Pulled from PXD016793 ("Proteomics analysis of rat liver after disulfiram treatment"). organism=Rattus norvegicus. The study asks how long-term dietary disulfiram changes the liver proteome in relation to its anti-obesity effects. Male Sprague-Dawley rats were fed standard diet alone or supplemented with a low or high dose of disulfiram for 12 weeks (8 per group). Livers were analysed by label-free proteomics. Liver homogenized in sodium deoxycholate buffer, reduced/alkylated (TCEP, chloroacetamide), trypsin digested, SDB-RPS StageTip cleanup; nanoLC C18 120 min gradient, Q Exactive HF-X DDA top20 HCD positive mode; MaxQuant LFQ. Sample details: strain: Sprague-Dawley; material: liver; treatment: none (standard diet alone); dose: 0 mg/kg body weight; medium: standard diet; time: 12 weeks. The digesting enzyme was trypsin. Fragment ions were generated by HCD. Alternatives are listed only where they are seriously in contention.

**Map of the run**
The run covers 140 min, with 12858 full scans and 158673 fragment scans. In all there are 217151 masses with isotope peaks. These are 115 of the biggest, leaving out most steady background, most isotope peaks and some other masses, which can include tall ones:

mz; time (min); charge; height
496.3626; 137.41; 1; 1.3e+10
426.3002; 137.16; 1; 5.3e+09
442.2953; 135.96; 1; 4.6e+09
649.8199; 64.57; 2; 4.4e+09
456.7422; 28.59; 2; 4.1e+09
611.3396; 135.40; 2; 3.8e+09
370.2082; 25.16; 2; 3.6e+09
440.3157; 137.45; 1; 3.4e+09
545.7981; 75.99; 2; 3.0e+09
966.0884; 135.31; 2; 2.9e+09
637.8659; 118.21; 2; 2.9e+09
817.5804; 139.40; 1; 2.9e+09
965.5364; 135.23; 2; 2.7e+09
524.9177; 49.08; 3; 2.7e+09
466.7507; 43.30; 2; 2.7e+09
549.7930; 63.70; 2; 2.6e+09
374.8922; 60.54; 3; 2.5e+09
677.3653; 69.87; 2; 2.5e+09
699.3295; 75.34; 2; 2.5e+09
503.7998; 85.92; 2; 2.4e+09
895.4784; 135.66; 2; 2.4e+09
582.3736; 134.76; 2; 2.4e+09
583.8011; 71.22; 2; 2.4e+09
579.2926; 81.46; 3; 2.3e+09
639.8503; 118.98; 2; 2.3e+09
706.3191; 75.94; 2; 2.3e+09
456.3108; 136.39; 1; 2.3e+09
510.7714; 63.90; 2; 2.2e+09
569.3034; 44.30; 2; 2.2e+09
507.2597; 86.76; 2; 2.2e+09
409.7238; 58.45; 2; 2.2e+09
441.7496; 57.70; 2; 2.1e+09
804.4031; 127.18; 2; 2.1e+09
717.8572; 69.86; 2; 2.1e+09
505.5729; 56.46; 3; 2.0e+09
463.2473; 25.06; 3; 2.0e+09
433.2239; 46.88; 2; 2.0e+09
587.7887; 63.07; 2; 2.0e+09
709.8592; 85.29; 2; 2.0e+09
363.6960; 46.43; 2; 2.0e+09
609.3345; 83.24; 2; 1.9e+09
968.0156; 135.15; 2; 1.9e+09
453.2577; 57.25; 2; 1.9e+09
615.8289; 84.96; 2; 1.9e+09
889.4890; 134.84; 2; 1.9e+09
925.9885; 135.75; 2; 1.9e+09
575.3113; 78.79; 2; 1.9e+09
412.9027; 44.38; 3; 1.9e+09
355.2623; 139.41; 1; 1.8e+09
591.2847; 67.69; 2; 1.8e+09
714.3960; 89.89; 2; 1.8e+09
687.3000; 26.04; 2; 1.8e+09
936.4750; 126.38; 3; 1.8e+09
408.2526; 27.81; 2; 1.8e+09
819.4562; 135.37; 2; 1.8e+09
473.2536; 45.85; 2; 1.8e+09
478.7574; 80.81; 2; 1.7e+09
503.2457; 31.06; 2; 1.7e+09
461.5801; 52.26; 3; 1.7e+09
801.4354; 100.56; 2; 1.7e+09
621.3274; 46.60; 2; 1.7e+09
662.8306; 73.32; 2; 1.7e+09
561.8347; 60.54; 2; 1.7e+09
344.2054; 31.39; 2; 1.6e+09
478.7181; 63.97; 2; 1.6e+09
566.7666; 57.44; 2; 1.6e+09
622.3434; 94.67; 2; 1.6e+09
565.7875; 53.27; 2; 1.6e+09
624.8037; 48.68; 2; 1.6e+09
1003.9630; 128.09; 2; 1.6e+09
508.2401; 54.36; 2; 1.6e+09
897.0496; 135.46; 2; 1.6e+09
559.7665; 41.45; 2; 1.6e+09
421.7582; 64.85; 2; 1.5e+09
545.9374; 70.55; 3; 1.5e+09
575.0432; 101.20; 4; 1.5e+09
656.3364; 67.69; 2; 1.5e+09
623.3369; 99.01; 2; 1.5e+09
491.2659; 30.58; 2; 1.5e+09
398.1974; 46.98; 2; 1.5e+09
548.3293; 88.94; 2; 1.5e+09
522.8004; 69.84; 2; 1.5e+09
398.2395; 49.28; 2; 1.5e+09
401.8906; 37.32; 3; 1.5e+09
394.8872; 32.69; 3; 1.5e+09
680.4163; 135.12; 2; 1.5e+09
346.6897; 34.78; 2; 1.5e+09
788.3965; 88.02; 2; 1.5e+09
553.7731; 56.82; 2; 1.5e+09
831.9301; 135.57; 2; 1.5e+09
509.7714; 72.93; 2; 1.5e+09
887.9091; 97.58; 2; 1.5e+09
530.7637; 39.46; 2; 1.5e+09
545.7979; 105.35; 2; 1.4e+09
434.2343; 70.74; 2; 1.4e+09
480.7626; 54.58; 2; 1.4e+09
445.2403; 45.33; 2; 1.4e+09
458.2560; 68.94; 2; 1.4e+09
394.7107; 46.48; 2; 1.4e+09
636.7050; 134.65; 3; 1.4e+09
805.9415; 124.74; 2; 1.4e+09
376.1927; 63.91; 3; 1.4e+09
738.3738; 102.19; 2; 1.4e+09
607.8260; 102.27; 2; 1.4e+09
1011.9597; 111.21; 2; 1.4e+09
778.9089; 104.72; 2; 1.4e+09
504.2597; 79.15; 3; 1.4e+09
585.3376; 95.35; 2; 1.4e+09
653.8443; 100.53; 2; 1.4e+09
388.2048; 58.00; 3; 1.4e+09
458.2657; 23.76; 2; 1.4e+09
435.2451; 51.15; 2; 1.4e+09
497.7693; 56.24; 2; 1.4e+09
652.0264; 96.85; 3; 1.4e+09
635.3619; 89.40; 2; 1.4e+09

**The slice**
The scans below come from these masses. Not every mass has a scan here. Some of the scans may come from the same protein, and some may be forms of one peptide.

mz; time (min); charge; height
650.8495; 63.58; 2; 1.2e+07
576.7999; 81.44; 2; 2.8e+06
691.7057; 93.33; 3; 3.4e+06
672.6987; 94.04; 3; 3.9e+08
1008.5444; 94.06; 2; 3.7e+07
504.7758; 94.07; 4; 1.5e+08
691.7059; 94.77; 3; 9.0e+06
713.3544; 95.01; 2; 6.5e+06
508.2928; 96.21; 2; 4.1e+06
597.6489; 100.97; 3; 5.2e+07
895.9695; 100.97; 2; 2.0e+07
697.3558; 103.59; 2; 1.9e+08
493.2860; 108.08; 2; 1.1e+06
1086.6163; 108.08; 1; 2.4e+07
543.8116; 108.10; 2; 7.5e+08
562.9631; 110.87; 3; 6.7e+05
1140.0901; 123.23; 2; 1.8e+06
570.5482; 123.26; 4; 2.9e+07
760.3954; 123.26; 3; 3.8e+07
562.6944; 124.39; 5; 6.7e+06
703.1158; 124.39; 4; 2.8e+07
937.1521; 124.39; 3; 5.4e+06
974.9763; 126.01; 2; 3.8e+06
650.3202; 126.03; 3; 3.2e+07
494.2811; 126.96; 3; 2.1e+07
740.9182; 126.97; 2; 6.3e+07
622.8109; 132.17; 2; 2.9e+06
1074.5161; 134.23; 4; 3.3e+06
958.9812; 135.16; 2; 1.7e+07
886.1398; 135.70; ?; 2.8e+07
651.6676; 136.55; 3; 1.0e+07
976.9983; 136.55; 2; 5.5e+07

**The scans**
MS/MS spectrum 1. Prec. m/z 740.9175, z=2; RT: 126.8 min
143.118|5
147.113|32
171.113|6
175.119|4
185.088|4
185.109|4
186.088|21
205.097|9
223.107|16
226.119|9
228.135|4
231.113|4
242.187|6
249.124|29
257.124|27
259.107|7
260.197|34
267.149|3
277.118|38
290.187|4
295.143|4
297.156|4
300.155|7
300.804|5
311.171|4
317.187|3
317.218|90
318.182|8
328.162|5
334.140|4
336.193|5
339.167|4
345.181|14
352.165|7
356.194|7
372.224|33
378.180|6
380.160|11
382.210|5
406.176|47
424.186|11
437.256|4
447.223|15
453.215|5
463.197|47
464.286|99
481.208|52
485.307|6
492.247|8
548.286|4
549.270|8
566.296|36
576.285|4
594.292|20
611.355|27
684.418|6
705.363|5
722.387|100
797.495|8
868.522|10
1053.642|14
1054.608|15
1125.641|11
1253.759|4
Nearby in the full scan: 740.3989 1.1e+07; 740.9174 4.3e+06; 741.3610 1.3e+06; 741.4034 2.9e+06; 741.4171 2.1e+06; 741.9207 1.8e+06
Assignments: 147.113 [y1]; 186.088 [b2]; 257.124 [b3]; 339.167 [b4-NH3]; 356.194 [b4]; 372.224 [y3]; 485.307 [y4]; 797.495 [y7]; 868.522 [y8]; 1054.608 [y9]; 1125.641 [y10]
Candidates:
* ANAVAWALAQIPQK | 99%
Source protein: a variant or close relative of UDP-glucuronosyltransferase 2B17 (Ugt2b17, P08542)

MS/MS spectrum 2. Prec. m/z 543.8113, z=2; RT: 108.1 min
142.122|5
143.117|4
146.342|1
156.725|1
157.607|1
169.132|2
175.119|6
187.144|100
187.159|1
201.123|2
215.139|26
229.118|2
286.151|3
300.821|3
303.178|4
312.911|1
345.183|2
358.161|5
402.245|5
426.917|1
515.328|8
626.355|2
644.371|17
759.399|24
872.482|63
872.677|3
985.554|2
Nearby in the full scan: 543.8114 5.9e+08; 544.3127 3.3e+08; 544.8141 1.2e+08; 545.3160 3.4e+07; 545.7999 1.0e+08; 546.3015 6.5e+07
Assignments: 175.119 [y1]; 187.144 [a2]; 201.123 [internal LD-CO]; 215.139 [b2]; 229.118 [internal LD]; 286.151 [y2-NH3]; 303.178 [y2]; 358.161 [internal LDE]; 402.245 [y3]; 515.328 [y4]; 626.355 [y5-H2O]; 644.371 [y5]; 759.399 [y6]; 872.482 [y7]
Candidates:
* TILDELVQR | 99%
Source protein: UDP-glucuronosyltransferase 2B17 (Ugt2b17, P08542) (or a close relative)

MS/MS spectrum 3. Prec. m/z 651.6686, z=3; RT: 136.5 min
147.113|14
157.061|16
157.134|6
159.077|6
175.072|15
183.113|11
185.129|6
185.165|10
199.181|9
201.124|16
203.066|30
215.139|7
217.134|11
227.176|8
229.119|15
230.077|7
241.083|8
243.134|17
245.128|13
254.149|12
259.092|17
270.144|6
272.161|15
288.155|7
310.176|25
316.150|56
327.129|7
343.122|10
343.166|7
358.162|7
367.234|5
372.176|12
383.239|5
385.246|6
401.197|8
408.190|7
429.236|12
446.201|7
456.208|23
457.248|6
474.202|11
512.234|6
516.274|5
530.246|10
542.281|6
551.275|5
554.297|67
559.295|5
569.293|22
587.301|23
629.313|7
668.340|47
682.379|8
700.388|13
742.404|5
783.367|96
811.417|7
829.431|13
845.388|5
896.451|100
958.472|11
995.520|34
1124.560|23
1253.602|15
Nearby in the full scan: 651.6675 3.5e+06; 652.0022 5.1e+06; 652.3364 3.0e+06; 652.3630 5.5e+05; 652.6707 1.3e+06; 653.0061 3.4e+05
Assignments: 147.113 [y1]; 157.134 [internal AL-CO]; 159.077 [internal SA]; 175.072 [a2]; 183.113 [internal LS-H2O]; 185.129 [internal AL]; 199.181 [internal LL-CO]; 201.124 [internal LS]; 203.066 [b2]; 215.139 [internal LE-CO]; 217.134 [internal PF-CO]; 227.176 [internal LL]; 229.119 [internal DL]; 230.077 [internal DN]; 241.083 [internal EE-H2O]; 243.134 [internal LE]; 245.128 [internal PF]; 254.149 [internal LSA-H2O]; 259.092 [internal EE]; 272.161 [internal LSA]; 288.155 [a3]; 310.176 [y2]; 316.150 [b3]; 327.129 [internal DNP]; 358.162 [internal EEV]; 372.176 [internal LEE]; 385.246 [internal LLSA]; 408.190 [internal PFY]; 429.236 [b4]; 457.248 [y3]; 474.202 [internal DNPF]; 554.297 [y4]; 569.293 [b6-H2O]; 587.301 [b6]; 668.340 [y5]; 682.379 [b7-H2O]; 700.388 [b7]; 783.367 [y6]; 811.417 [b8-H2O]; 829.431 [b8]; 896.451 [y7]; 958.472 [b9]; 995.520 [y8]; 1124.560 [y9]; 1253.602 [y10]
Candidates:
* SDLLSALEEVIDNPFYK | 99%
Source protein: a variant or close relative of UDP-glucuronosyltransferase 2B17 (Ugt2b17, P08542)

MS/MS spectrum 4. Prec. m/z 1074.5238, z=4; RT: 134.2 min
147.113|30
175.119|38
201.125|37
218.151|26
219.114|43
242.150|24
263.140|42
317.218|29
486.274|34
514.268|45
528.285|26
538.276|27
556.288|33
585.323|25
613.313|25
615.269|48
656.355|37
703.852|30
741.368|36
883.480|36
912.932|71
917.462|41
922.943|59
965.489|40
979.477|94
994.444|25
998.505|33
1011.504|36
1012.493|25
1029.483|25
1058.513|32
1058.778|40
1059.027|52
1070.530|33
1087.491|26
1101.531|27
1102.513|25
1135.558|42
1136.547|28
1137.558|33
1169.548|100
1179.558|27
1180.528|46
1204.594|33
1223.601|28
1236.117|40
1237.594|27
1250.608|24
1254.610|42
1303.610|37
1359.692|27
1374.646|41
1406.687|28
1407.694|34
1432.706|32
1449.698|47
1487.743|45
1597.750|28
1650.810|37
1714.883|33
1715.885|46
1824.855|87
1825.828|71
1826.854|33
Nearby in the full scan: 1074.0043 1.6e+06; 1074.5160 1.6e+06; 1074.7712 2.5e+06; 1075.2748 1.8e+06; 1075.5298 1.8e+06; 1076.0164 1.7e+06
Assignments: 147.113 [y1]; 201.125 [y2-NH3]; 218.151 [y2]; 219.114 [b2]; 263.140 [internal VY]; 317.218 [y3]; 514.268 [internal PM(+15.99)VGI]; 538.276 [b5-H2O]; 556.288 [b5]; 585.323 [y5]; 613.313 [b6]; 656.355 [y6]; 741.368 [b8]; 883.480 [y8]; 912.932 [y16++]; 922.943 [b18++]; 979.477 [b19++]; 998.505 [y9]; 1011.504 [b11]; 1101.531 [b21++]; 1135.558 [y10]; 1137.558 [y21-CH4SO++]; 1169.548 [y21++]; 1179.558 [b23++]; 1236.117 [b24++]; 1237.594 [b35+++]; 1254.610 [y23++]; 1303.610 [b13]; 1374.646 [b14]; 1449.698 [y13]; 1487.743 [b15]; 1650.810 [b16]; 1824.855 [y16]; 1826.854 [b18-H2O]
Candidates:
* AFVTHGGANGVYEAIYHGIPM(+15.99)VGIPMFGEQHDNIAHMVAK | 99%
Source protein: a variant or close relative of UDP-glucuronosyltransferase 2B17 (Ugt2b17, P08542)

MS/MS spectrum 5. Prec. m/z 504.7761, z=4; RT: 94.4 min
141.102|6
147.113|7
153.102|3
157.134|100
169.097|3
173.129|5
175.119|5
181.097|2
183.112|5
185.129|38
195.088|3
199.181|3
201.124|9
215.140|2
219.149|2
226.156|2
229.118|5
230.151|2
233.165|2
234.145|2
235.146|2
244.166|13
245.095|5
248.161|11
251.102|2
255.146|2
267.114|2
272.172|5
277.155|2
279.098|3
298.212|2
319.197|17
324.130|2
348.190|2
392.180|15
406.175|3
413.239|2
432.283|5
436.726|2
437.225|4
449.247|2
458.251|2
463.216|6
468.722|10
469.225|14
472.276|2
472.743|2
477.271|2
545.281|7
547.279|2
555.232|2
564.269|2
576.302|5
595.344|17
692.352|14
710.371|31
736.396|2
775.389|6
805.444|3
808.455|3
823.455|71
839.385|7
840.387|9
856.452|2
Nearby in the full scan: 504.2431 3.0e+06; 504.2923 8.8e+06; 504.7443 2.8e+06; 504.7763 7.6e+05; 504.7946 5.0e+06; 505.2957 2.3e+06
Assignments: 147.113 [y1]; 195.088 [b2]; 226.156 [y2-H2O]; 244.166 [y2]; 324.130 [b3]; 472.276 [y4]; 736.396 [b7]
Candidates:
* GHEVTVLKPSAYYVLDPK | 90%
Source protein: UDP-glucuronosyltransferase 2B17 (Ugt2b17, P08542) (or a close relative)
Likely interfering peptide: APM(+15.99)FSWPR/2 at m/z 504.24, with 169.097 [b2]; 175.119 [y1]; 272.172 [y2]; 458.251 [y3]; 545.281 [y4]; 692.352 [y5]; 839.385 [y6]

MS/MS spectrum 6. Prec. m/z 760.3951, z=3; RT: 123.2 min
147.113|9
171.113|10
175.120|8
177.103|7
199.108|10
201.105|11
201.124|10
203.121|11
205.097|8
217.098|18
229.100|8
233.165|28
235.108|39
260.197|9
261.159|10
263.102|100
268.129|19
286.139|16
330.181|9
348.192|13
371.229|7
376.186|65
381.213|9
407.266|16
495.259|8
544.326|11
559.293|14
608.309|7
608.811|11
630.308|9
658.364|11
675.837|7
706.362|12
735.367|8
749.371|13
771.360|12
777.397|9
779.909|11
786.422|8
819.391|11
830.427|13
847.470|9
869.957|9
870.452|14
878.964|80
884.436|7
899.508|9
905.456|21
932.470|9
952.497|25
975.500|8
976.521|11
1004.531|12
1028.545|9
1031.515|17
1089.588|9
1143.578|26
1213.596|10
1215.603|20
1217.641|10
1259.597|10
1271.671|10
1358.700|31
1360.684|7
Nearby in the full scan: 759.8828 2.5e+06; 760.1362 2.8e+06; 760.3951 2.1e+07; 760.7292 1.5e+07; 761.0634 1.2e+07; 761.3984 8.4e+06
Assignments: 147.113 [y1]; 260.197 [y2]; 407.266 [y3]; 544.326 [y4]; 658.364 [y5]; 735.367 [b6]; 786.422 [y6]; 899.508 [y7]; 1028.545 [y8]; 1143.578 [y9]; 1271.671 [y10]; 1358.700 [y11]
Candidates:
* FELFPTSVSKDELQNHFIK | 98%
Source protein: a variant or close relative of UDP-glucuronosyltransferase 2B17 (Ugt2b17, P08542)

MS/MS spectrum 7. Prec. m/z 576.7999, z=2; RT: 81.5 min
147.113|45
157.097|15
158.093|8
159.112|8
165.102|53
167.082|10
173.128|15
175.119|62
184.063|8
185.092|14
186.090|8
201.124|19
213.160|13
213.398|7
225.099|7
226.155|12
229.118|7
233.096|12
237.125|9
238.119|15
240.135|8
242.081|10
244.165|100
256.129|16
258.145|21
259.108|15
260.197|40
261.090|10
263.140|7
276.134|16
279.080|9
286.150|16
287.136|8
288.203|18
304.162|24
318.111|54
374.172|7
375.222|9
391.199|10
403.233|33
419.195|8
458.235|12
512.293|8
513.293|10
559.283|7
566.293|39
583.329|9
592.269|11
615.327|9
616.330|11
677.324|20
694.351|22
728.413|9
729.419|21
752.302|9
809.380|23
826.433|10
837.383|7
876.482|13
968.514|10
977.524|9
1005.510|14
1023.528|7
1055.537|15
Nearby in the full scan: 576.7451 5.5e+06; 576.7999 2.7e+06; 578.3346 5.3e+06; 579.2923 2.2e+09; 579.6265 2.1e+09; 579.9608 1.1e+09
Assignments: 147.113 [y1]; 157.097 [a2]; 167.082 [b2-H2O]; 185.092 [b2]; 226.155 [y2-H2O]; 238.119 [b3-H2O]; 244.165 [y2]; 256.129 [b3]; 391.199 [a4]; 419.195 [b4]; 968.514 [y8]; 1055.537 [y9]
Candidates:
* PSAYYVLDPK | 99%
Source protein: UDP-glucuronosyltransferase 2B17 (Ugt2b17, P08542) (or a close relative)

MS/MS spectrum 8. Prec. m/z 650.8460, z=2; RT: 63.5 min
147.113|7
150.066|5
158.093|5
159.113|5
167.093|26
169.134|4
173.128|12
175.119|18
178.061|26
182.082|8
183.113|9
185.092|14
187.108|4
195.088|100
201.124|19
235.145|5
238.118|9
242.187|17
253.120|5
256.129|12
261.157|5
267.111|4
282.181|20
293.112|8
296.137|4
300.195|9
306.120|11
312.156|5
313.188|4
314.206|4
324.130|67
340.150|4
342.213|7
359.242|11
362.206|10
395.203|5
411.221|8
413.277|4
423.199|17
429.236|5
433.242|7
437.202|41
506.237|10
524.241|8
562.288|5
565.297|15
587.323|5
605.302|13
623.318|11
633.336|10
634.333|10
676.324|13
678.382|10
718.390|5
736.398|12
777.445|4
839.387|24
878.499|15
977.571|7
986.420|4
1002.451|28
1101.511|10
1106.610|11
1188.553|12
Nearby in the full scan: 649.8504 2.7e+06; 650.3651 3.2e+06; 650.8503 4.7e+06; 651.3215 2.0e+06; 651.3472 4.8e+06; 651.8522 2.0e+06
Compared with scan 5, this peptide measures about 715.40 Da lighter. The peaks in common include scan 5's b2, b3 and b7.
Assignments: 167.093 [a2]; 173.128 [internal VT-CO]; 182.082 [y1]; 183.113 [internal VT-H2O]; 185.092 [internal PS]; 195.088 [b2]; 201.124 [internal VT]; 238.118 [internal PSA-H2O]; 242.187 [internal LK]; 253.120 [y2]; 256.129 [internal PSA]; 282.181 [internal VTV-H2O]; 296.137 [a3]; 300.195 [internal VTV]; 306.120 [b3-H2O]; 312.156 [b6++]; 313.188 [internal KPS]; 314.206 [internal TVL]; 324.130 [b3]; 340.150 [y3]; 395.203 [a4]; 413.277 [internal VTVL]; 423.199 [b4]; 429.236 [internal EVTV]; 437.202 [y4]; 506.237 [b5-H2O]; 524.241 [b5]; 565.297 [y5]; 605.302 [b6-H2O]; 623.318 [b6]; 678.382 [y6]; 718.390 [b7-H2O]; 736.398 [b7]; 777.445 [y7]; 878.499 [y8]; 977.571 [y9]; 1106.610 [y10]
Candidates:
* GHEVTVLKPSAY | 99%
Source protein: UDP-glucuronosyltransferase 2B17 (Ugt2b17, P08542) (or a close relative)

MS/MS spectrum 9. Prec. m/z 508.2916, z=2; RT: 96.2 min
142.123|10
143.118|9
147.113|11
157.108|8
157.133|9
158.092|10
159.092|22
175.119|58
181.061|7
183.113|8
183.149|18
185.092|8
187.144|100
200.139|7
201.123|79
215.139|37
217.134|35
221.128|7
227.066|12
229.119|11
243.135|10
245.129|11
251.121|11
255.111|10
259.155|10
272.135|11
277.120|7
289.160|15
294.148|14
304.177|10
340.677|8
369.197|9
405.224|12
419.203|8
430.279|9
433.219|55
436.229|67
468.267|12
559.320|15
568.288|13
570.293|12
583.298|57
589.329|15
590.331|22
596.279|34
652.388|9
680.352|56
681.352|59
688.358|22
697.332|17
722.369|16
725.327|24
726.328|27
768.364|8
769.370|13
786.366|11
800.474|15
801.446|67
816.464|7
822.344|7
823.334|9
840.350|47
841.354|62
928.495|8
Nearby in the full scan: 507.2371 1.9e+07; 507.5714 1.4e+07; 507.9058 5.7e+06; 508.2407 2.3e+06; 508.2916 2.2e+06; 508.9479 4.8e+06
Assignments: 157.108 [y1-H2O]; 158.092 [y1-NH3]; 175.119 [y1]; 187.144 [a2]; 215.139 [b2]; 430.279 [y4]; 559.320 [y5]; 688.358 [y6]; 801.446 [y7]
Candidates:
* TILEELAAR | 99%
Source protein: a variant or close relative of UDP-glucuronosyltransferase 2B17 (Ugt2b17, P08542)
Likely interfering peptide: RFEYEDPFFNR/3 at m/z 507.24, with 289.160 [y2]; 304.177 [b2]; 433.219 [b3]; 436.229 [y3]; 583.298 [y4]; 596.279 [b4]; 680.352 [y5]; 725.327 [b5]; 840.350 [b6]

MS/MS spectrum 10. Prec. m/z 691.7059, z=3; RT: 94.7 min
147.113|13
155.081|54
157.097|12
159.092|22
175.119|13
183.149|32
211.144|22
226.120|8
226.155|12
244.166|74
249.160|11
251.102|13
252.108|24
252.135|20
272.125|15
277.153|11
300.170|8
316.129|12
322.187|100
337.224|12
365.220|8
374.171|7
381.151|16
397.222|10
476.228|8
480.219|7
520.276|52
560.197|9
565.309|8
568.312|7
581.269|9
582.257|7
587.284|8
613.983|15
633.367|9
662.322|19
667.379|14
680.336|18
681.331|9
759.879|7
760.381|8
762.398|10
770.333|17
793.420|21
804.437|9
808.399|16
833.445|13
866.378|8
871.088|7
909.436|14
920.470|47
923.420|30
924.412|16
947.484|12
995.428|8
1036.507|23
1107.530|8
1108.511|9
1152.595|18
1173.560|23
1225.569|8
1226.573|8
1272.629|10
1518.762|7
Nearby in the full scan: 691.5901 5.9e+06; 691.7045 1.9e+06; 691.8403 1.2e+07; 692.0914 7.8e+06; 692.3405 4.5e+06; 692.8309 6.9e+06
Assignments: 147.113 [y1]; 226.155 [y2-H2O]; 244.166 [y2]; 252.108 [b2]; 381.151 [b3]; 480.219 [b4]; 581.269 [b5]; 582.257 [internal PSAYY]; 662.322 [b6-H2O]; 680.336 [b6]; 793.420 [b7]; 1152.595 [y10]
Candidates:
* GH(+57.02)EVTVLKPSAYYVLDPK | 40%
* (+57.02)-GHEVTVLKPSAYYVLDPK | 30%
* something unlisted | 30%
These differ only in where the modification sits.
Source protein: UDP-glucuronosyltransferase 2B17 (Ugt2b17, P08542) (or a close relative), if the peptide is right

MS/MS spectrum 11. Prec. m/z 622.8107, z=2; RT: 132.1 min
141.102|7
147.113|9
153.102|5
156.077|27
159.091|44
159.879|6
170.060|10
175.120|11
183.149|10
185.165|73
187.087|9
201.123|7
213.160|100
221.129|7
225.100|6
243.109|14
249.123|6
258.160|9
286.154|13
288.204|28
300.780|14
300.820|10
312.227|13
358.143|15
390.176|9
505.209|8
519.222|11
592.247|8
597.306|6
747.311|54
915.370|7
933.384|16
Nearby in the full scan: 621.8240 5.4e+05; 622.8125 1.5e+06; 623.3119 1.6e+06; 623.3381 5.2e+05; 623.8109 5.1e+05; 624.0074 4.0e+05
Assignments: 156.077 [y1]; 159.091 [imm. W]; 185.165 [a2]; 213.160 [b2]; 225.100 [y2-H2O]; 243.109 [y2]; 258.160 [internal VW-CO]; 286.154 [internal VW]; 312.227 [b3]; 358.143 [internal PME]; 390.176 [y3]; 505.209 [internal PMEF]; 519.222 [y4]; 592.247 [internal PMEFS]; 747.311 [y6]; 915.370 [y7-H2O]; 933.384 [y7]
Candidates:
* VLVWPMEFSH | 99%
Source protein: UDP-glucuronosyltransferase 2B17 (Ugt2b17, P08542) (or a close relative)

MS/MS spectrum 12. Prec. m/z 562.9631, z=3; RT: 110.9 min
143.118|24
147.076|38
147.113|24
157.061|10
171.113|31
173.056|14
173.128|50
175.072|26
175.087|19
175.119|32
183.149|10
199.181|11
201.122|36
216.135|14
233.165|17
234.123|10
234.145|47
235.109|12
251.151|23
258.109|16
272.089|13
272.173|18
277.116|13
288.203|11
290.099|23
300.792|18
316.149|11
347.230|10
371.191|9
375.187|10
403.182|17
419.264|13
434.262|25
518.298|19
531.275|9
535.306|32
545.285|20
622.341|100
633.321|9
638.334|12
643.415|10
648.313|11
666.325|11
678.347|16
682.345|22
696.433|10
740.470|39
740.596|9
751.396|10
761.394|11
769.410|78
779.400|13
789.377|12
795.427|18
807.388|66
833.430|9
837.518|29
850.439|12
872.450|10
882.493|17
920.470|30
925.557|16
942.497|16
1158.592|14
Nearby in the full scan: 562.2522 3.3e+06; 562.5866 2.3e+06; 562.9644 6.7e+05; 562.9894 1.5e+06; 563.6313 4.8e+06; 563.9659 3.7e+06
Assignments: 147.076 [a2]; 147.113 [y1]; 157.061 [b2-H2O]; 175.072 [b2]; 216.135 [y2-H2O]; 234.145 [y2]; 272.089 [b3-H2O]; 290.099 [b3]; 316.149 [internal SDL]; 375.187 [a4]; 403.182 [b4]; 518.298 [internal LKFE]; 531.275 [b5]; 633.321 [b11++]; 678.347 [b6]; 789.377 [b7-H2O]; 807.388 [b7]; 920.470 [b8]
Candidates:
* SSDLKFELFPTSVSK at M+2 | 90%
Source protein: a variant or close relative of UDP-glucuronosyltransferase 2B17 (Ugt2b17, P08542)

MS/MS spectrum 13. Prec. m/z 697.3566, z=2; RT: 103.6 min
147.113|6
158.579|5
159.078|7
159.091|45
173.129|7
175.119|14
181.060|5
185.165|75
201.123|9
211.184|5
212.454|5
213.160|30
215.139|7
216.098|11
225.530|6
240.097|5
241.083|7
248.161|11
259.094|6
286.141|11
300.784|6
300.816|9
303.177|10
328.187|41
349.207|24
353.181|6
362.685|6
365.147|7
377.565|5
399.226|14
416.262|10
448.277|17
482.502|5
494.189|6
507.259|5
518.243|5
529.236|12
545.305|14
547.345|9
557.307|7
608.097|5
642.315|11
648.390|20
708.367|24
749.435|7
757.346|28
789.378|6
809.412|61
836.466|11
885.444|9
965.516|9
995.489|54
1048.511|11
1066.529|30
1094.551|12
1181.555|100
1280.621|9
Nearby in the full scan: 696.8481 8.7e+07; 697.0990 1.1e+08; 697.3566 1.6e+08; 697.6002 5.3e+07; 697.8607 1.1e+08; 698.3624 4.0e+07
Assignments: 159.091 [imm. W]; 175.119 [y1]; 185.165 [a2]; 213.160 [b2]; 286.141 [internal VDA]; 303.177 [y2]; 328.187 [b3]; 399.226 [b4]; 416.262 [y3]; 545.305 [y4]; 708.367 [y5]; 809.412 [y6]; 995.489 [y7]; 1048.511 [y8-H2O]; 1066.529 [y8]; 1181.555 [y9]; 1280.621 [y10]
Candidates:
* LVDAWTYELQR | 99%
Source protein: a variant or close relative of UDP-glucuronosyltransferase 2B17 (Ugt2b17, P08542)
Likely interfering peptide: NREELDKYWSQQIEESTTVVTTK/4 at m/z 696.85, with 147.113 [y1]; 248.161 [y2]; 349.207 [y3]; 448.277 [y4]; 529.236 [b4]; 547.345 [y5]; 648.390 [y6]; 749.435 [y7]; 757.346 [b6]; 885.444 [b7]; 965.516 [y9]; 1094.551 [y10]

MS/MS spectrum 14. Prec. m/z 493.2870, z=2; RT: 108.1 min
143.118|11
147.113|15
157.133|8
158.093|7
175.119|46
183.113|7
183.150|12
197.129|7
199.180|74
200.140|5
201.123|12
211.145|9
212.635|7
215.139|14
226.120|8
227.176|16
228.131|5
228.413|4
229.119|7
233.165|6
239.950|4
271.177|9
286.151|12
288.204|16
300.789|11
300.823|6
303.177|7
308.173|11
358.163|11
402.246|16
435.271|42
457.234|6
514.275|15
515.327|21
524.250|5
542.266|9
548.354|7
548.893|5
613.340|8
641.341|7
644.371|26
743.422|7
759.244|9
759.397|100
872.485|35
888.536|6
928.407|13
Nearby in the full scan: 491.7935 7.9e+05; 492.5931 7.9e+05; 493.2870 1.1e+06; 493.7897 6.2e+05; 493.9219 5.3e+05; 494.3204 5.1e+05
Compared with scan 2, the neutral mass is about 101.05 Da lighter. The two peak together, so the shorter may have broken off the longer in the ion source. Shared peaks include that scan's y1, y2, y3, y4, y5, y6 and y7.
Assignments: 158.093 [y1-NH3]; 175.119 [y1]; 199.180 [a2]; 201.123 [internal LD-CO]; 227.176 [b2]; 229.119 [internal LD]; 286.151 [y2-NH3]; 303.177 [y2]; 358.163 [internal LDE]; 402.246 [y3]; 515.327 [y4]; 644.371 [y5]; 759.397 [y6]; 872.485 [y7]
Candidates:
* ILDELVQR | 99%
Source protein: UDP-glucuronosyltransferase 2B17 (Ugt2b17, P08542) (or a close relative)

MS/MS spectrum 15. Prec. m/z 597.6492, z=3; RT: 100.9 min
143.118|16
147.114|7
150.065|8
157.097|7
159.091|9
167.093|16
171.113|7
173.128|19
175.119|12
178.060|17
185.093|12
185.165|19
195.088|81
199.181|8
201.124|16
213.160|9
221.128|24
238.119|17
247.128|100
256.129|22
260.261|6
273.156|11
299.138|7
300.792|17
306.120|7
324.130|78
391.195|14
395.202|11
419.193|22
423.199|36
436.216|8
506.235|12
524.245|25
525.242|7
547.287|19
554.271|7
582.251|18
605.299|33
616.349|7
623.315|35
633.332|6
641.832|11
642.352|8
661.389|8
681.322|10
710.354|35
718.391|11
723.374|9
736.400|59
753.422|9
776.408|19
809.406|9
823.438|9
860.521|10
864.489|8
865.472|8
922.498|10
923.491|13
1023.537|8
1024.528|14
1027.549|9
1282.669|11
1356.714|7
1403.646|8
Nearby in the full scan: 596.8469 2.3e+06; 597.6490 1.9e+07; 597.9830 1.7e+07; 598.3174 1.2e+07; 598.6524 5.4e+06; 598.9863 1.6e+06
Relative to scan 5, this peptide measures about 225.15 Da lighter. Recurring here: that scan's b2, b3 and b7. Shifted by that mass: scan 5's y4 to 247.128 (y2 here).
Assignments: 157.097 [internal PS-CO]; 167.093 [a2]; 173.128 [internal VT-CO]; 185.093 [internal PS]; 185.165 [internal VL-CO]; 195.088 [b2]; 201.124 [internal VT]; 213.160 [internal VL]; 238.119 [internal PSA-H2O]; 247.128 [y2]; 256.129 [internal PSA]; 306.120 [b3-H2O]; 324.130 [b3]; 395.202 [a4]; 419.193 [internal PSAY]; 423.199 [b4]; 506.235 [b5-H2O]; 524.245 [b5]; 582.251 [internal PSAYY]; 605.299 [b6-H2O]; 623.315 [b6]; 633.332 [b12-NH3++]; 681.322 [internal PSAYYV]; 718.391 [b7-H2O]; 723.374 [b13++]; 736.400 [b7]; 864.489 [b8]; 1282.669 [b12]
Candidates:
* GHEVTVLKPSAYYVLD | 99%
Source protein: UDP-glucuronosyltransferase 2B17 (Ugt2b17, P08542) (or a close relative)

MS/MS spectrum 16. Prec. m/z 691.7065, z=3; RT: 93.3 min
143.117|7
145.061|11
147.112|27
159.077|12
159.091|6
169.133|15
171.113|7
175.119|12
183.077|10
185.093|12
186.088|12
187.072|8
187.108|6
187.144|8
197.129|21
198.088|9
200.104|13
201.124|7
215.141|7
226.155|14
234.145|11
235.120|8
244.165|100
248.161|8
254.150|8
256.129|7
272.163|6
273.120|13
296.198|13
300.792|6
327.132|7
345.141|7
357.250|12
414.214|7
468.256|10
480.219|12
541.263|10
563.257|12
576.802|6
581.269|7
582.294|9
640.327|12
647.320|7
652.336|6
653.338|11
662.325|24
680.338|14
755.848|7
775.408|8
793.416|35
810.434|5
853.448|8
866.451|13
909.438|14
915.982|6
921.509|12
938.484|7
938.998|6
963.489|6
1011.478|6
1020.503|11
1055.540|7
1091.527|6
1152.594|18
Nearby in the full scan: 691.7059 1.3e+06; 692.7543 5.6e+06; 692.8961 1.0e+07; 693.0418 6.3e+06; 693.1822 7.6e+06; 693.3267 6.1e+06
Assignments: 147.112 [y1]; 226.155 [y2-H2O]; 244.165 [y2]; 256.129 [internal PSA]; 480.219 [b4]; 563.257 [b5-H2O]; 576.802 [y10++]; 581.269 [b5]; 652.336 [a6]; 662.325 [b6-H2O]; 680.338 [b6]; 775.408 [b7-H2O]; 793.416 [b7]; 921.509 [b8]; 1055.540 [y9]; 1152.594 [y10]
Candidates:
* GH(+57.02)EVTVLKPSAYYVLDPK | 20%
* (+57.02)-GHEVTVLKPSAYYVLDPK | 15%
* something unlisted | 65%
These differ only in where the modification sits.
Source protein: UDP-glucuronosyltransferase 2B17 (Ugt2b17, P08542) (or a close relative), if the peptide is right

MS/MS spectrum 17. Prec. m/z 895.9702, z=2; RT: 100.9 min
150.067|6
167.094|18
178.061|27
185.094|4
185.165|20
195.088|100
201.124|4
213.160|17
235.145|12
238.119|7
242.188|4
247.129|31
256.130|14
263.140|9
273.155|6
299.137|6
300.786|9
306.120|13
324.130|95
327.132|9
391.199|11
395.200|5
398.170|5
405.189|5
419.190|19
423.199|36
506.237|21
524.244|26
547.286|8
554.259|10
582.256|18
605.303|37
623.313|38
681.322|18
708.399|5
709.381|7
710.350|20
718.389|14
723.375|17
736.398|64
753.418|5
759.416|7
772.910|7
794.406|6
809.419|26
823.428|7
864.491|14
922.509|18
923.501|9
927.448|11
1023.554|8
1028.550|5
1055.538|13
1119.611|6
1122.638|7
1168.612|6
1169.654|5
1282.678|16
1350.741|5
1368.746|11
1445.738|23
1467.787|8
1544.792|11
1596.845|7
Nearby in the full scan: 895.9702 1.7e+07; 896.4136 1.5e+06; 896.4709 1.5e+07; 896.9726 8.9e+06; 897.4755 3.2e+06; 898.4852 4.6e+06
The same neutral mass as scan 15, at another charge and at about the same time. Recurring here: that scan's b4, b5, b6, b7, b8, b12, b13++ and y2.
Assignments: 167.094 [a2]; 185.094 [internal PS]; 185.165 [internal VL-CO]; 195.088 [b2]; 201.124 [internal VT]; 213.160 [internal VL]; 235.145 [internal YV-CO]; 238.119 [internal PSA-H2O]; 242.188 [internal LK]; 247.129 [y2]; 256.130 [internal PSA]; 263.140 [internal YV]; 299.137 [internal YY-CO]; 306.120 [b3-H2O]; 324.130 [b3]; 327.132 [internal YY]; 395.200 [a4]; 398.170 [internal AYY]; 405.189 [b4-H2O]; 419.190 [internal PSAY]; 423.199 [b4]; 506.237 [b5-H2O]; 524.244 [b5]; 582.256 [internal PSAYY]; 605.303 [b6-H2O]; 623.313 [b6]; 681.322 [internal PSAYYV]; 708.399 [a7]; 718.389 [b7-H2O]; 723.375 [b13++]; 736.398 [b7]; 772.910 [b14++]; 864.491 [b8]; 927.448 [y8]; 1055.538 [y9]; 1119.611 [b11]; 1168.612 [y10]; 1282.678 [b12]; 1350.741 [y12-H2O]; 1368.746 [y12]; 1445.738 [b13]; 1467.787 [y13]; 1544.792 [b14]; 1596.845 [y14]
Candidates:
* GHEVTVLKPSAYYVLD | 99%
Source protein: UDP-glucuronosyltransferase 2B17 (Ugt2b17, P08542) (or a close relative)

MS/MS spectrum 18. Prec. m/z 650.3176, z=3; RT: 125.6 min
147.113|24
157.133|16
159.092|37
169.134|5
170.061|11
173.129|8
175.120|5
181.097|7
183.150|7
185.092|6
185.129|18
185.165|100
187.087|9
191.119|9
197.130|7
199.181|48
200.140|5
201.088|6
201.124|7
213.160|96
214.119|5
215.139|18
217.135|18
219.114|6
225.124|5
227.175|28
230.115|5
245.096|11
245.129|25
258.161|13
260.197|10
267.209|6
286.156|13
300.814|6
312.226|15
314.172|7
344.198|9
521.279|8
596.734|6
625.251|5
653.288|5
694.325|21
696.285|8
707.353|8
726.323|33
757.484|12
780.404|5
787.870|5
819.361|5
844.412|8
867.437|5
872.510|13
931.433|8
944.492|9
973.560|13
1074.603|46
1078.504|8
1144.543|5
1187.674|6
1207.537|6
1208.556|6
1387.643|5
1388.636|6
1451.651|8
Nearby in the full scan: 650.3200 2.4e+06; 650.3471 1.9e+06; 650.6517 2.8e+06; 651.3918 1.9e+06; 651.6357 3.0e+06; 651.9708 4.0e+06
Relative to scan 11, the neutral mass is about 704.32 Da heavier. Shared peaks include that scan's b2 and b3. Shifted by that mass: that scan's y6 to 1451.651 (y11 here).
Assignments: 147.113 [y1]; 159.092 [imm. W]; 185.165 [a2]; 213.160 [b2]; 245.096 [internal PM(+15.99)]; 258.161 [internal VW-CO]; 260.197 [y2]; 286.156 [internal VW]; 312.226 [b3]; 521.279 [y4]; 694.325 [y11-CH4SO++]; 707.353 [y5]; 726.323 [y11++]; 819.361 [y12++]; 844.412 [y6]; 931.433 [y7]; 1078.504 [y8]; 1207.537 [y9]; 1387.643 [y11-CH4SO]; 1388.636 [y11-CH4SO M+1]; 1451.651 [y11]
Candidates:
* VLVWPM(+15.99)EFSHWM(+15.99)NIK | 90%
* VLVWPMEYSHWM(+15.99)NIK | 5%
The evidence is split between these peptides.
Source protein: UDP-glucuronosyltransferase 2B17 (Ugt2b17, P08542) (or a close relative)
Likely interfering peptide: ILTTDGLIDVIK/2 at m/z 650.89, with 227.175 [b2]; 757.484 [y7]; 872.510 [y8]; 973.560 [y9]; 1074.603 [y10]

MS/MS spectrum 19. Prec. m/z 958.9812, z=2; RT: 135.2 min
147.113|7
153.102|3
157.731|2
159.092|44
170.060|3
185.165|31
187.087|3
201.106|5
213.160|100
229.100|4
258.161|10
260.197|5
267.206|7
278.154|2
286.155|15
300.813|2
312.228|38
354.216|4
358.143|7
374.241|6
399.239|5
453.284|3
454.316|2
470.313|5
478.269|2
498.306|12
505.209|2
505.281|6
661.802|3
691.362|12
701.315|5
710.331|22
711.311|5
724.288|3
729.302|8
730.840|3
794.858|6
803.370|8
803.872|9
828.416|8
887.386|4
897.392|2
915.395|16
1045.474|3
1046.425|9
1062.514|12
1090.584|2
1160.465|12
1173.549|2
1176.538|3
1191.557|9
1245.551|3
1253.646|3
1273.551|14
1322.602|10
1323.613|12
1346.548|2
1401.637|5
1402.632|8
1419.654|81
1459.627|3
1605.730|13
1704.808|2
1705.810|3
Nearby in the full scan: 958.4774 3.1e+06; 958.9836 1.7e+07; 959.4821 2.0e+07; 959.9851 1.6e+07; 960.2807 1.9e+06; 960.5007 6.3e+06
Compared with scan 18, this peptide measures about 31.98 Da lighter. The peaks in common include scan 18's b2, b3, y1 and y2. Moved by the same mass, divided by the ion's charge: that scan's y11 to 1419.654, y11++ to 710.331, y12++ to 803.370.
Assignments: 147.113 [y1]; 159.092 [imm. W]; 185.165 [a2]; 201.106 [internal PM-CO]; 213.160 [b2]; 229.100 [internal PM]; 258.161 [internal VW-CO]; 260.197 [y2]; 286.155 [internal VW]; 312.228 [b3]; 358.143 [internal PME]; 374.241 [y3]; 399.239 [internal LVW]; 470.313 [a4]; 498.306 [b4]; 505.209 [internal PMEF]; 505.281 [y4]; 661.802 [y10++]; 691.362 [y5]; 710.331 [y11++]; 729.302 [internal PMEFSH]; 794.858 [y12-NH3++]; 803.370 [y12++]; 803.872 [y12++ M+1]; 828.416 [y6]; 1062.514 [y8]; 1173.549 [y9-H2O]; 1191.557 [y9]; 1322.602 [y10]; 1323.613 [y10 M+1]; 1401.637 [y11-H2O]; 1402.632 [y11-NH3]; 1419.654 [y11]; 1605.730 [y12]; 1704.808 [y13]; 1705.810 [y13 M+1]
Candidates:
* VLVWPMEFSHWMNIK | 99%
Source protein: UDP-glucuronosyltransferase 2B17 (Ugt2b17, P08542) (or a close relative)

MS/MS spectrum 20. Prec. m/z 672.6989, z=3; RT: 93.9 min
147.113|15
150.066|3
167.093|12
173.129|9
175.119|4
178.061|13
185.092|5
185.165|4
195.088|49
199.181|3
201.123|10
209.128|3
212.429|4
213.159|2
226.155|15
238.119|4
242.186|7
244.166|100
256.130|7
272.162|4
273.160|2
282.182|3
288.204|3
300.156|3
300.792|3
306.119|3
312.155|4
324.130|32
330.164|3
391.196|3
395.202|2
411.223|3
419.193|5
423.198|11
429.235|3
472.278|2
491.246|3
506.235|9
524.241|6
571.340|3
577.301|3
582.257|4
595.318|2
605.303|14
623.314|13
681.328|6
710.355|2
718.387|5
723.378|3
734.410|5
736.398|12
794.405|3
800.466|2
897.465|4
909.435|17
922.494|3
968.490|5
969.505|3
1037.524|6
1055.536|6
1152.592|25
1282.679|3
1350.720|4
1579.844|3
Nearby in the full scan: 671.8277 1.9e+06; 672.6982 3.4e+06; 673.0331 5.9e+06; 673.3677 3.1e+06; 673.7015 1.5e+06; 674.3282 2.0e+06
The same neutral mass as scan 5, at another charge. Recurring here: that scan's b2, b3, b7, y1, y2 and y4.
Assignments: 147.113 [y1]; 167.093 [a2]; 173.129 [internal VT-CO]; 185.092 [internal PS]; 185.165 [internal VL-CO]; 195.088 [b2]; 201.123 [internal VT]; 213.159 [internal VL]; 226.155 [y2-H2O]; 238.119 [internal PSA-H2O]; 242.186 [internal LK]; 244.166 [y2]; 256.130 [internal PSA]; 306.119 [b3-H2O]; 312.155 [b6++]; 324.130 [b3]; 330.164 [internal EVT]; 395.202 [a4]; 419.193 [internal PSAY]; 423.198 [b4]; 429.235 [internal EVTV]; 472.278 [y4]; 491.246 [internal YVLD]; 506.235 [b5-H2O]; 524.241 [b5]; 571.340 [y5]; 582.257 [internal PSAYY]; 595.318 [a6]; 605.303 [b6-H2O]; 623.314 [b6]; 681.328 [internal PSAYYV]; 718.387 [b7-H2O]; 723.378 [b13++]; 734.410 [y6]; 736.398 [b7]; 897.465 [y7]; 1037.524 [y9-H2O]; 1055.536 [y9]; 1152.592 [y10]; 1282.679 [b12]
Candidates:
* GHEVTVLKPSAYYVLDPK | 99%
Source protein: UDP-glucuronosyltransferase 2B17 (Ugt2b17, P08542) (or a close relative)

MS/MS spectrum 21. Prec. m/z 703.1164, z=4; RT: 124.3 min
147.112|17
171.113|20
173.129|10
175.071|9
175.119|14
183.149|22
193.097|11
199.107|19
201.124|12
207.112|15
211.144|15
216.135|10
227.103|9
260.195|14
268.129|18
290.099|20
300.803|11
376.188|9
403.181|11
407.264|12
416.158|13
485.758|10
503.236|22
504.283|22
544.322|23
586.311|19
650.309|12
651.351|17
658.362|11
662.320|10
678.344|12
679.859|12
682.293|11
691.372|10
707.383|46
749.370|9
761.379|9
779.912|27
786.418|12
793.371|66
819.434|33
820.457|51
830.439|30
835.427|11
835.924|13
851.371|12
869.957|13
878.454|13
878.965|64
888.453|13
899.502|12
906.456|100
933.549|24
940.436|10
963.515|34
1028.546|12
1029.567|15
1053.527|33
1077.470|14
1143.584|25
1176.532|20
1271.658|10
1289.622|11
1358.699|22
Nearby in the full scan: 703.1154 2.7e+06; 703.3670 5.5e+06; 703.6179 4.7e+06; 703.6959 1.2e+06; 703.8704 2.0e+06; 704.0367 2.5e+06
Compared with scan 6, this peptide measures about 530.27 Da heavier. The peaks in common include scan 6's y4, y5, y6, y7, y8, y9, y10 and y11.
Assignments: 147.112 [y1]; 175.071 [b2]; 260.195 [y2]; 290.099 [b3]; 403.181 [b4]; 407.264 [y3]; 504.283 [internal DLKF]; 544.322 [y4]; 658.362 [y5]; 678.344 [b6]; 679.859 [y11++]; 761.379 [b14-NH3++]; 786.418 [y6]; 888.453 [b23+++]; 899.502 [y7]; 1028.546 [y8]; 1143.584 [y9]; 1271.658 [y10]; 1358.699 [y11]
Candidates:
* SSDLKFELFPTSVSKDELQNHFIK | 99%
Source protein: a variant or close relative of UDP-glucuronosyltransferase 2B17 (Ugt2b17, P08542)
Likely interfering peptide: TGPC(+57.02)PPGPSPEVIIYQQLR/3 at m/z 703.70, with 175.119 [y1]; 416.158 [b4]; 707.383 [y5]; 851.371 [b9]; 933.549 [y7]; 1077.470 [b11]; 1176.532 [b12]; 1289.622 [b13]

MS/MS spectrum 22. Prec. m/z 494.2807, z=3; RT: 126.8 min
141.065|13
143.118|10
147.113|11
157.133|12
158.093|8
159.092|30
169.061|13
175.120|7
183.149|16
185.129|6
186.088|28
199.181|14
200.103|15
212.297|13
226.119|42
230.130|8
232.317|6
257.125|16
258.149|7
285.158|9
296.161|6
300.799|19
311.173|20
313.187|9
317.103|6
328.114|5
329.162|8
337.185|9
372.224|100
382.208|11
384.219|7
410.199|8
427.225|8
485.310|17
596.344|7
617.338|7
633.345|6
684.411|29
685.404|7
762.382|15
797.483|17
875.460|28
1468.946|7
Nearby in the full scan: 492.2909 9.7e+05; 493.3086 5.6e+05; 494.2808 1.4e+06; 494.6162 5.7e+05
Same neutral mass as scan 1, in a different charge state and at about the same time. Shared peaks include scan 1's b2, b3, y1, y3, y4 and y7.
Assignments: 147.113 [y1]; 157.133 [internal AL-CO]; 158.093 [a2]; 159.092 [imm. W]; 169.061 [b2-NH3]; 185.129 [internal AL]; 186.088 [b2]; 200.103 [internal AQ]; 226.119 [internal PQ]; 257.125 [b3]; 258.149 [y2-NH3]; 285.158 [internal NAV]; 313.187 [internal LAQ]; 329.162 [internal AWA]; 372.224 [y3]; 410.199 [b5-NH3]; 427.225 [b5]; 485.310 [y4]; 596.344 [y5-NH3]; 684.411 [y6]; 797.483 [y7]
Candidates:
* ANAVAWALAQIPQK | 99%
Source protein: a variant or close relative of UDP-glucuronosyltransferase 2B17 (Ugt2b17, P08542)

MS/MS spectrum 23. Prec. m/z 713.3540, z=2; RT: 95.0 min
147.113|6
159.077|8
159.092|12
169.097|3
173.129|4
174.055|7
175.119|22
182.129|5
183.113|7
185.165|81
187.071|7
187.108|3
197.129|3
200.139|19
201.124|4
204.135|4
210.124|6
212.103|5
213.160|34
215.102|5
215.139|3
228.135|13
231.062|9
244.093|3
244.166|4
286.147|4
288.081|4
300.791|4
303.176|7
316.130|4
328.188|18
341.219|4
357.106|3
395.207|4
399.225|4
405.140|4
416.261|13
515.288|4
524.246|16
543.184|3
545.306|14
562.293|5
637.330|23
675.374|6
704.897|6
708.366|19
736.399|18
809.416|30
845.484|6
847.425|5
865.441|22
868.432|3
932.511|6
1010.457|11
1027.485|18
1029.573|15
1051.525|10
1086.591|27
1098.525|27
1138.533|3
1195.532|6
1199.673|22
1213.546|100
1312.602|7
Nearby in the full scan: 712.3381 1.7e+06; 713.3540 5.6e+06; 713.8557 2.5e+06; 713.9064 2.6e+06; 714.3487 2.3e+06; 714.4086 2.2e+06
Relative to scan 13, this peptide measures about 31.99 Da heavier. Shared peaks include scan 13's b3, b4, y1, y2, y3, y4, y5 and y6. Shifted by that mass: scan 13's y7 to 1027.485, y8 to 1098.525, y9 to 1213.546, y10 to 1312.602.
Assignments: 159.077 [internal DA-CO]; 159.092 [imm. W]; 175.119 [y1]; 185.165 [a2]; 187.071 [internal DA]; 187.108 [internal VD-CO]; 213.160 [b2]; 215.102 [internal VD]; 286.147 [y2-NH3]; 303.176 [y2]; 328.188 [b3]; 399.225 [b4]; 405.140 [internal DAW(+31.99)]; 416.261 [y3]; 545.306 [y4]; 708.366 [y5]; 809.416 [y6]; 1010.457 [b8]; 1027.485 [y7]; 1098.525 [y8]; 1195.532 [y9-H2O]; 1213.546 [y9]; 1312.602 [y10]
Candidates:
* LVDAW(+31.99)TYELQR | 90%
Source protein: a variant or close relative of UDP-glucuronosyltransferase 2B17 (Ugt2b17, P08542)

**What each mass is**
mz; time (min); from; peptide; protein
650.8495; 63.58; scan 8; GHEVTVLKPSAY; Ugt2b17 (or a close relative)
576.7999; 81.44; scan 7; PSAYYVLDPK; Ugt2b17 (or a close relative)
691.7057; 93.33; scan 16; GH(+57.02)EVTVLKPSAYYVLDPK (only a guess); Ugt2b17 (or a close relative), if the peptide is right
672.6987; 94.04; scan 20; GHEVTVLKPSAYYVLDPK; Ugt2b17 (or a close relative)
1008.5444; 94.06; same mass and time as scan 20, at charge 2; GHEVTVLKPSAYYVLDPK; Ugt2b17 (or a close relative)
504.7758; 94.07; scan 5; GHEVTVLKPSAYYVLDPK; Ugt2b17 (or a close relative)
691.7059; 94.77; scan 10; GH(+57.02)EVTVLKPSAYYVLDPK (only a guess); Ugt2b17 (or a close relative), if the peptide is right
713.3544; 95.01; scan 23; LVDAW(+31.99)TYELQR; a variant or close relative of Ugt2b17
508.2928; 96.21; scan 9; TILEELAAR; a variant or close relative of Ugt2b17
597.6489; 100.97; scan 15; GHEVTVLKPSAYYVLD; Ugt2b17 (or a close relative)
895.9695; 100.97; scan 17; GHEVTVLKPSAYYVLD; Ugt2b17 (or a close relative)
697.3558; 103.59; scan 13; LVDAWTYELQR; a variant or close relative of Ugt2b17
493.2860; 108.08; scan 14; ILDELVQR; Ugt2b17 (or a close relative)
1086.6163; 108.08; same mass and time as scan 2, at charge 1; TILDELVQR; Ugt2b17 (or a close relative)
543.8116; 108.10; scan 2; TILDELVQR; Ugt2b17 (or a close relative)
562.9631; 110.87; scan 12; SSDLKFELFPTSVSK at M+2; a variant or close relative of Ugt2b17
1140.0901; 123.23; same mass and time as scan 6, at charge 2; FELFPTSVSKDELQNHFIK; a variant or close relative of Ugt2b17
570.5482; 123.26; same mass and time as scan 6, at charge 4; FELFPTSVSKDELQNHFIK; a variant or close relative of Ugt2b17
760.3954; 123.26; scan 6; FELFPTSVSKDELQNHFIK; a variant or close relative of Ugt2b17
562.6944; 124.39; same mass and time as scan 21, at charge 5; SSDLKFELFPTSVSKDELQNHFIK; a variant or close relative of Ugt2b17
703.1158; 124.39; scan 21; SSDLKFELFPTSVSKDELQNHFIK; a variant or close relative of Ugt2b17
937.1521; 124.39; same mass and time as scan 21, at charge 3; SSDLKFELFPTSVSKDELQNHFIK; a variant or close relative of Ugt2b17
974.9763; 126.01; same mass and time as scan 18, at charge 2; VLVWPM(+15.99)EFSHWM(+15.99)NIK; Ugt2b17 (or a close relative)
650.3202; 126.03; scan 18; VLVWPM(+15.99)EFSHWM(+15.99)NIK; Ugt2b17 (or a close relative)
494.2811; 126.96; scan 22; ANAVAWALAQIPQK; a variant or close relative of Ugt2b17
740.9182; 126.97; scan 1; ANAVAWALAQIPQK; a variant or close relative of Ugt2b17
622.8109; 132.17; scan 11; VLVWPMEFSH; Ugt2b17 (or a close relative)
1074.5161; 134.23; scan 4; AFVTHGGANGVYEAIYHGIPM(+15.99)VGIPMFGEQHDNIAHMVAK; a variant or close relative of Ugt2b17
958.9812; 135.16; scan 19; VLVWPMEFSHWMNIK; Ugt2b17 (or a close relative)
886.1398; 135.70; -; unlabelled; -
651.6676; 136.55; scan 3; SDLLSALEEVIDNPFYK; a variant or close relative of Ugt2b17
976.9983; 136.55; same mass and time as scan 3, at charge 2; SDLLSALEEVIDNPFYK; a variant or close relative of Ugt2b17

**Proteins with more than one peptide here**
- Scans 1, 2, 3, 4, 5, 6, 7, 8, 9, 11, 12, 13, 14, 15, 17, 18, 19, 20, 21, 22 and 23: 16 peptides of UDP-glucuronosyltransferase 2B17 (Ugt2b17, P08542) or of its close relatives. Scans 10 and 16 may belong here too.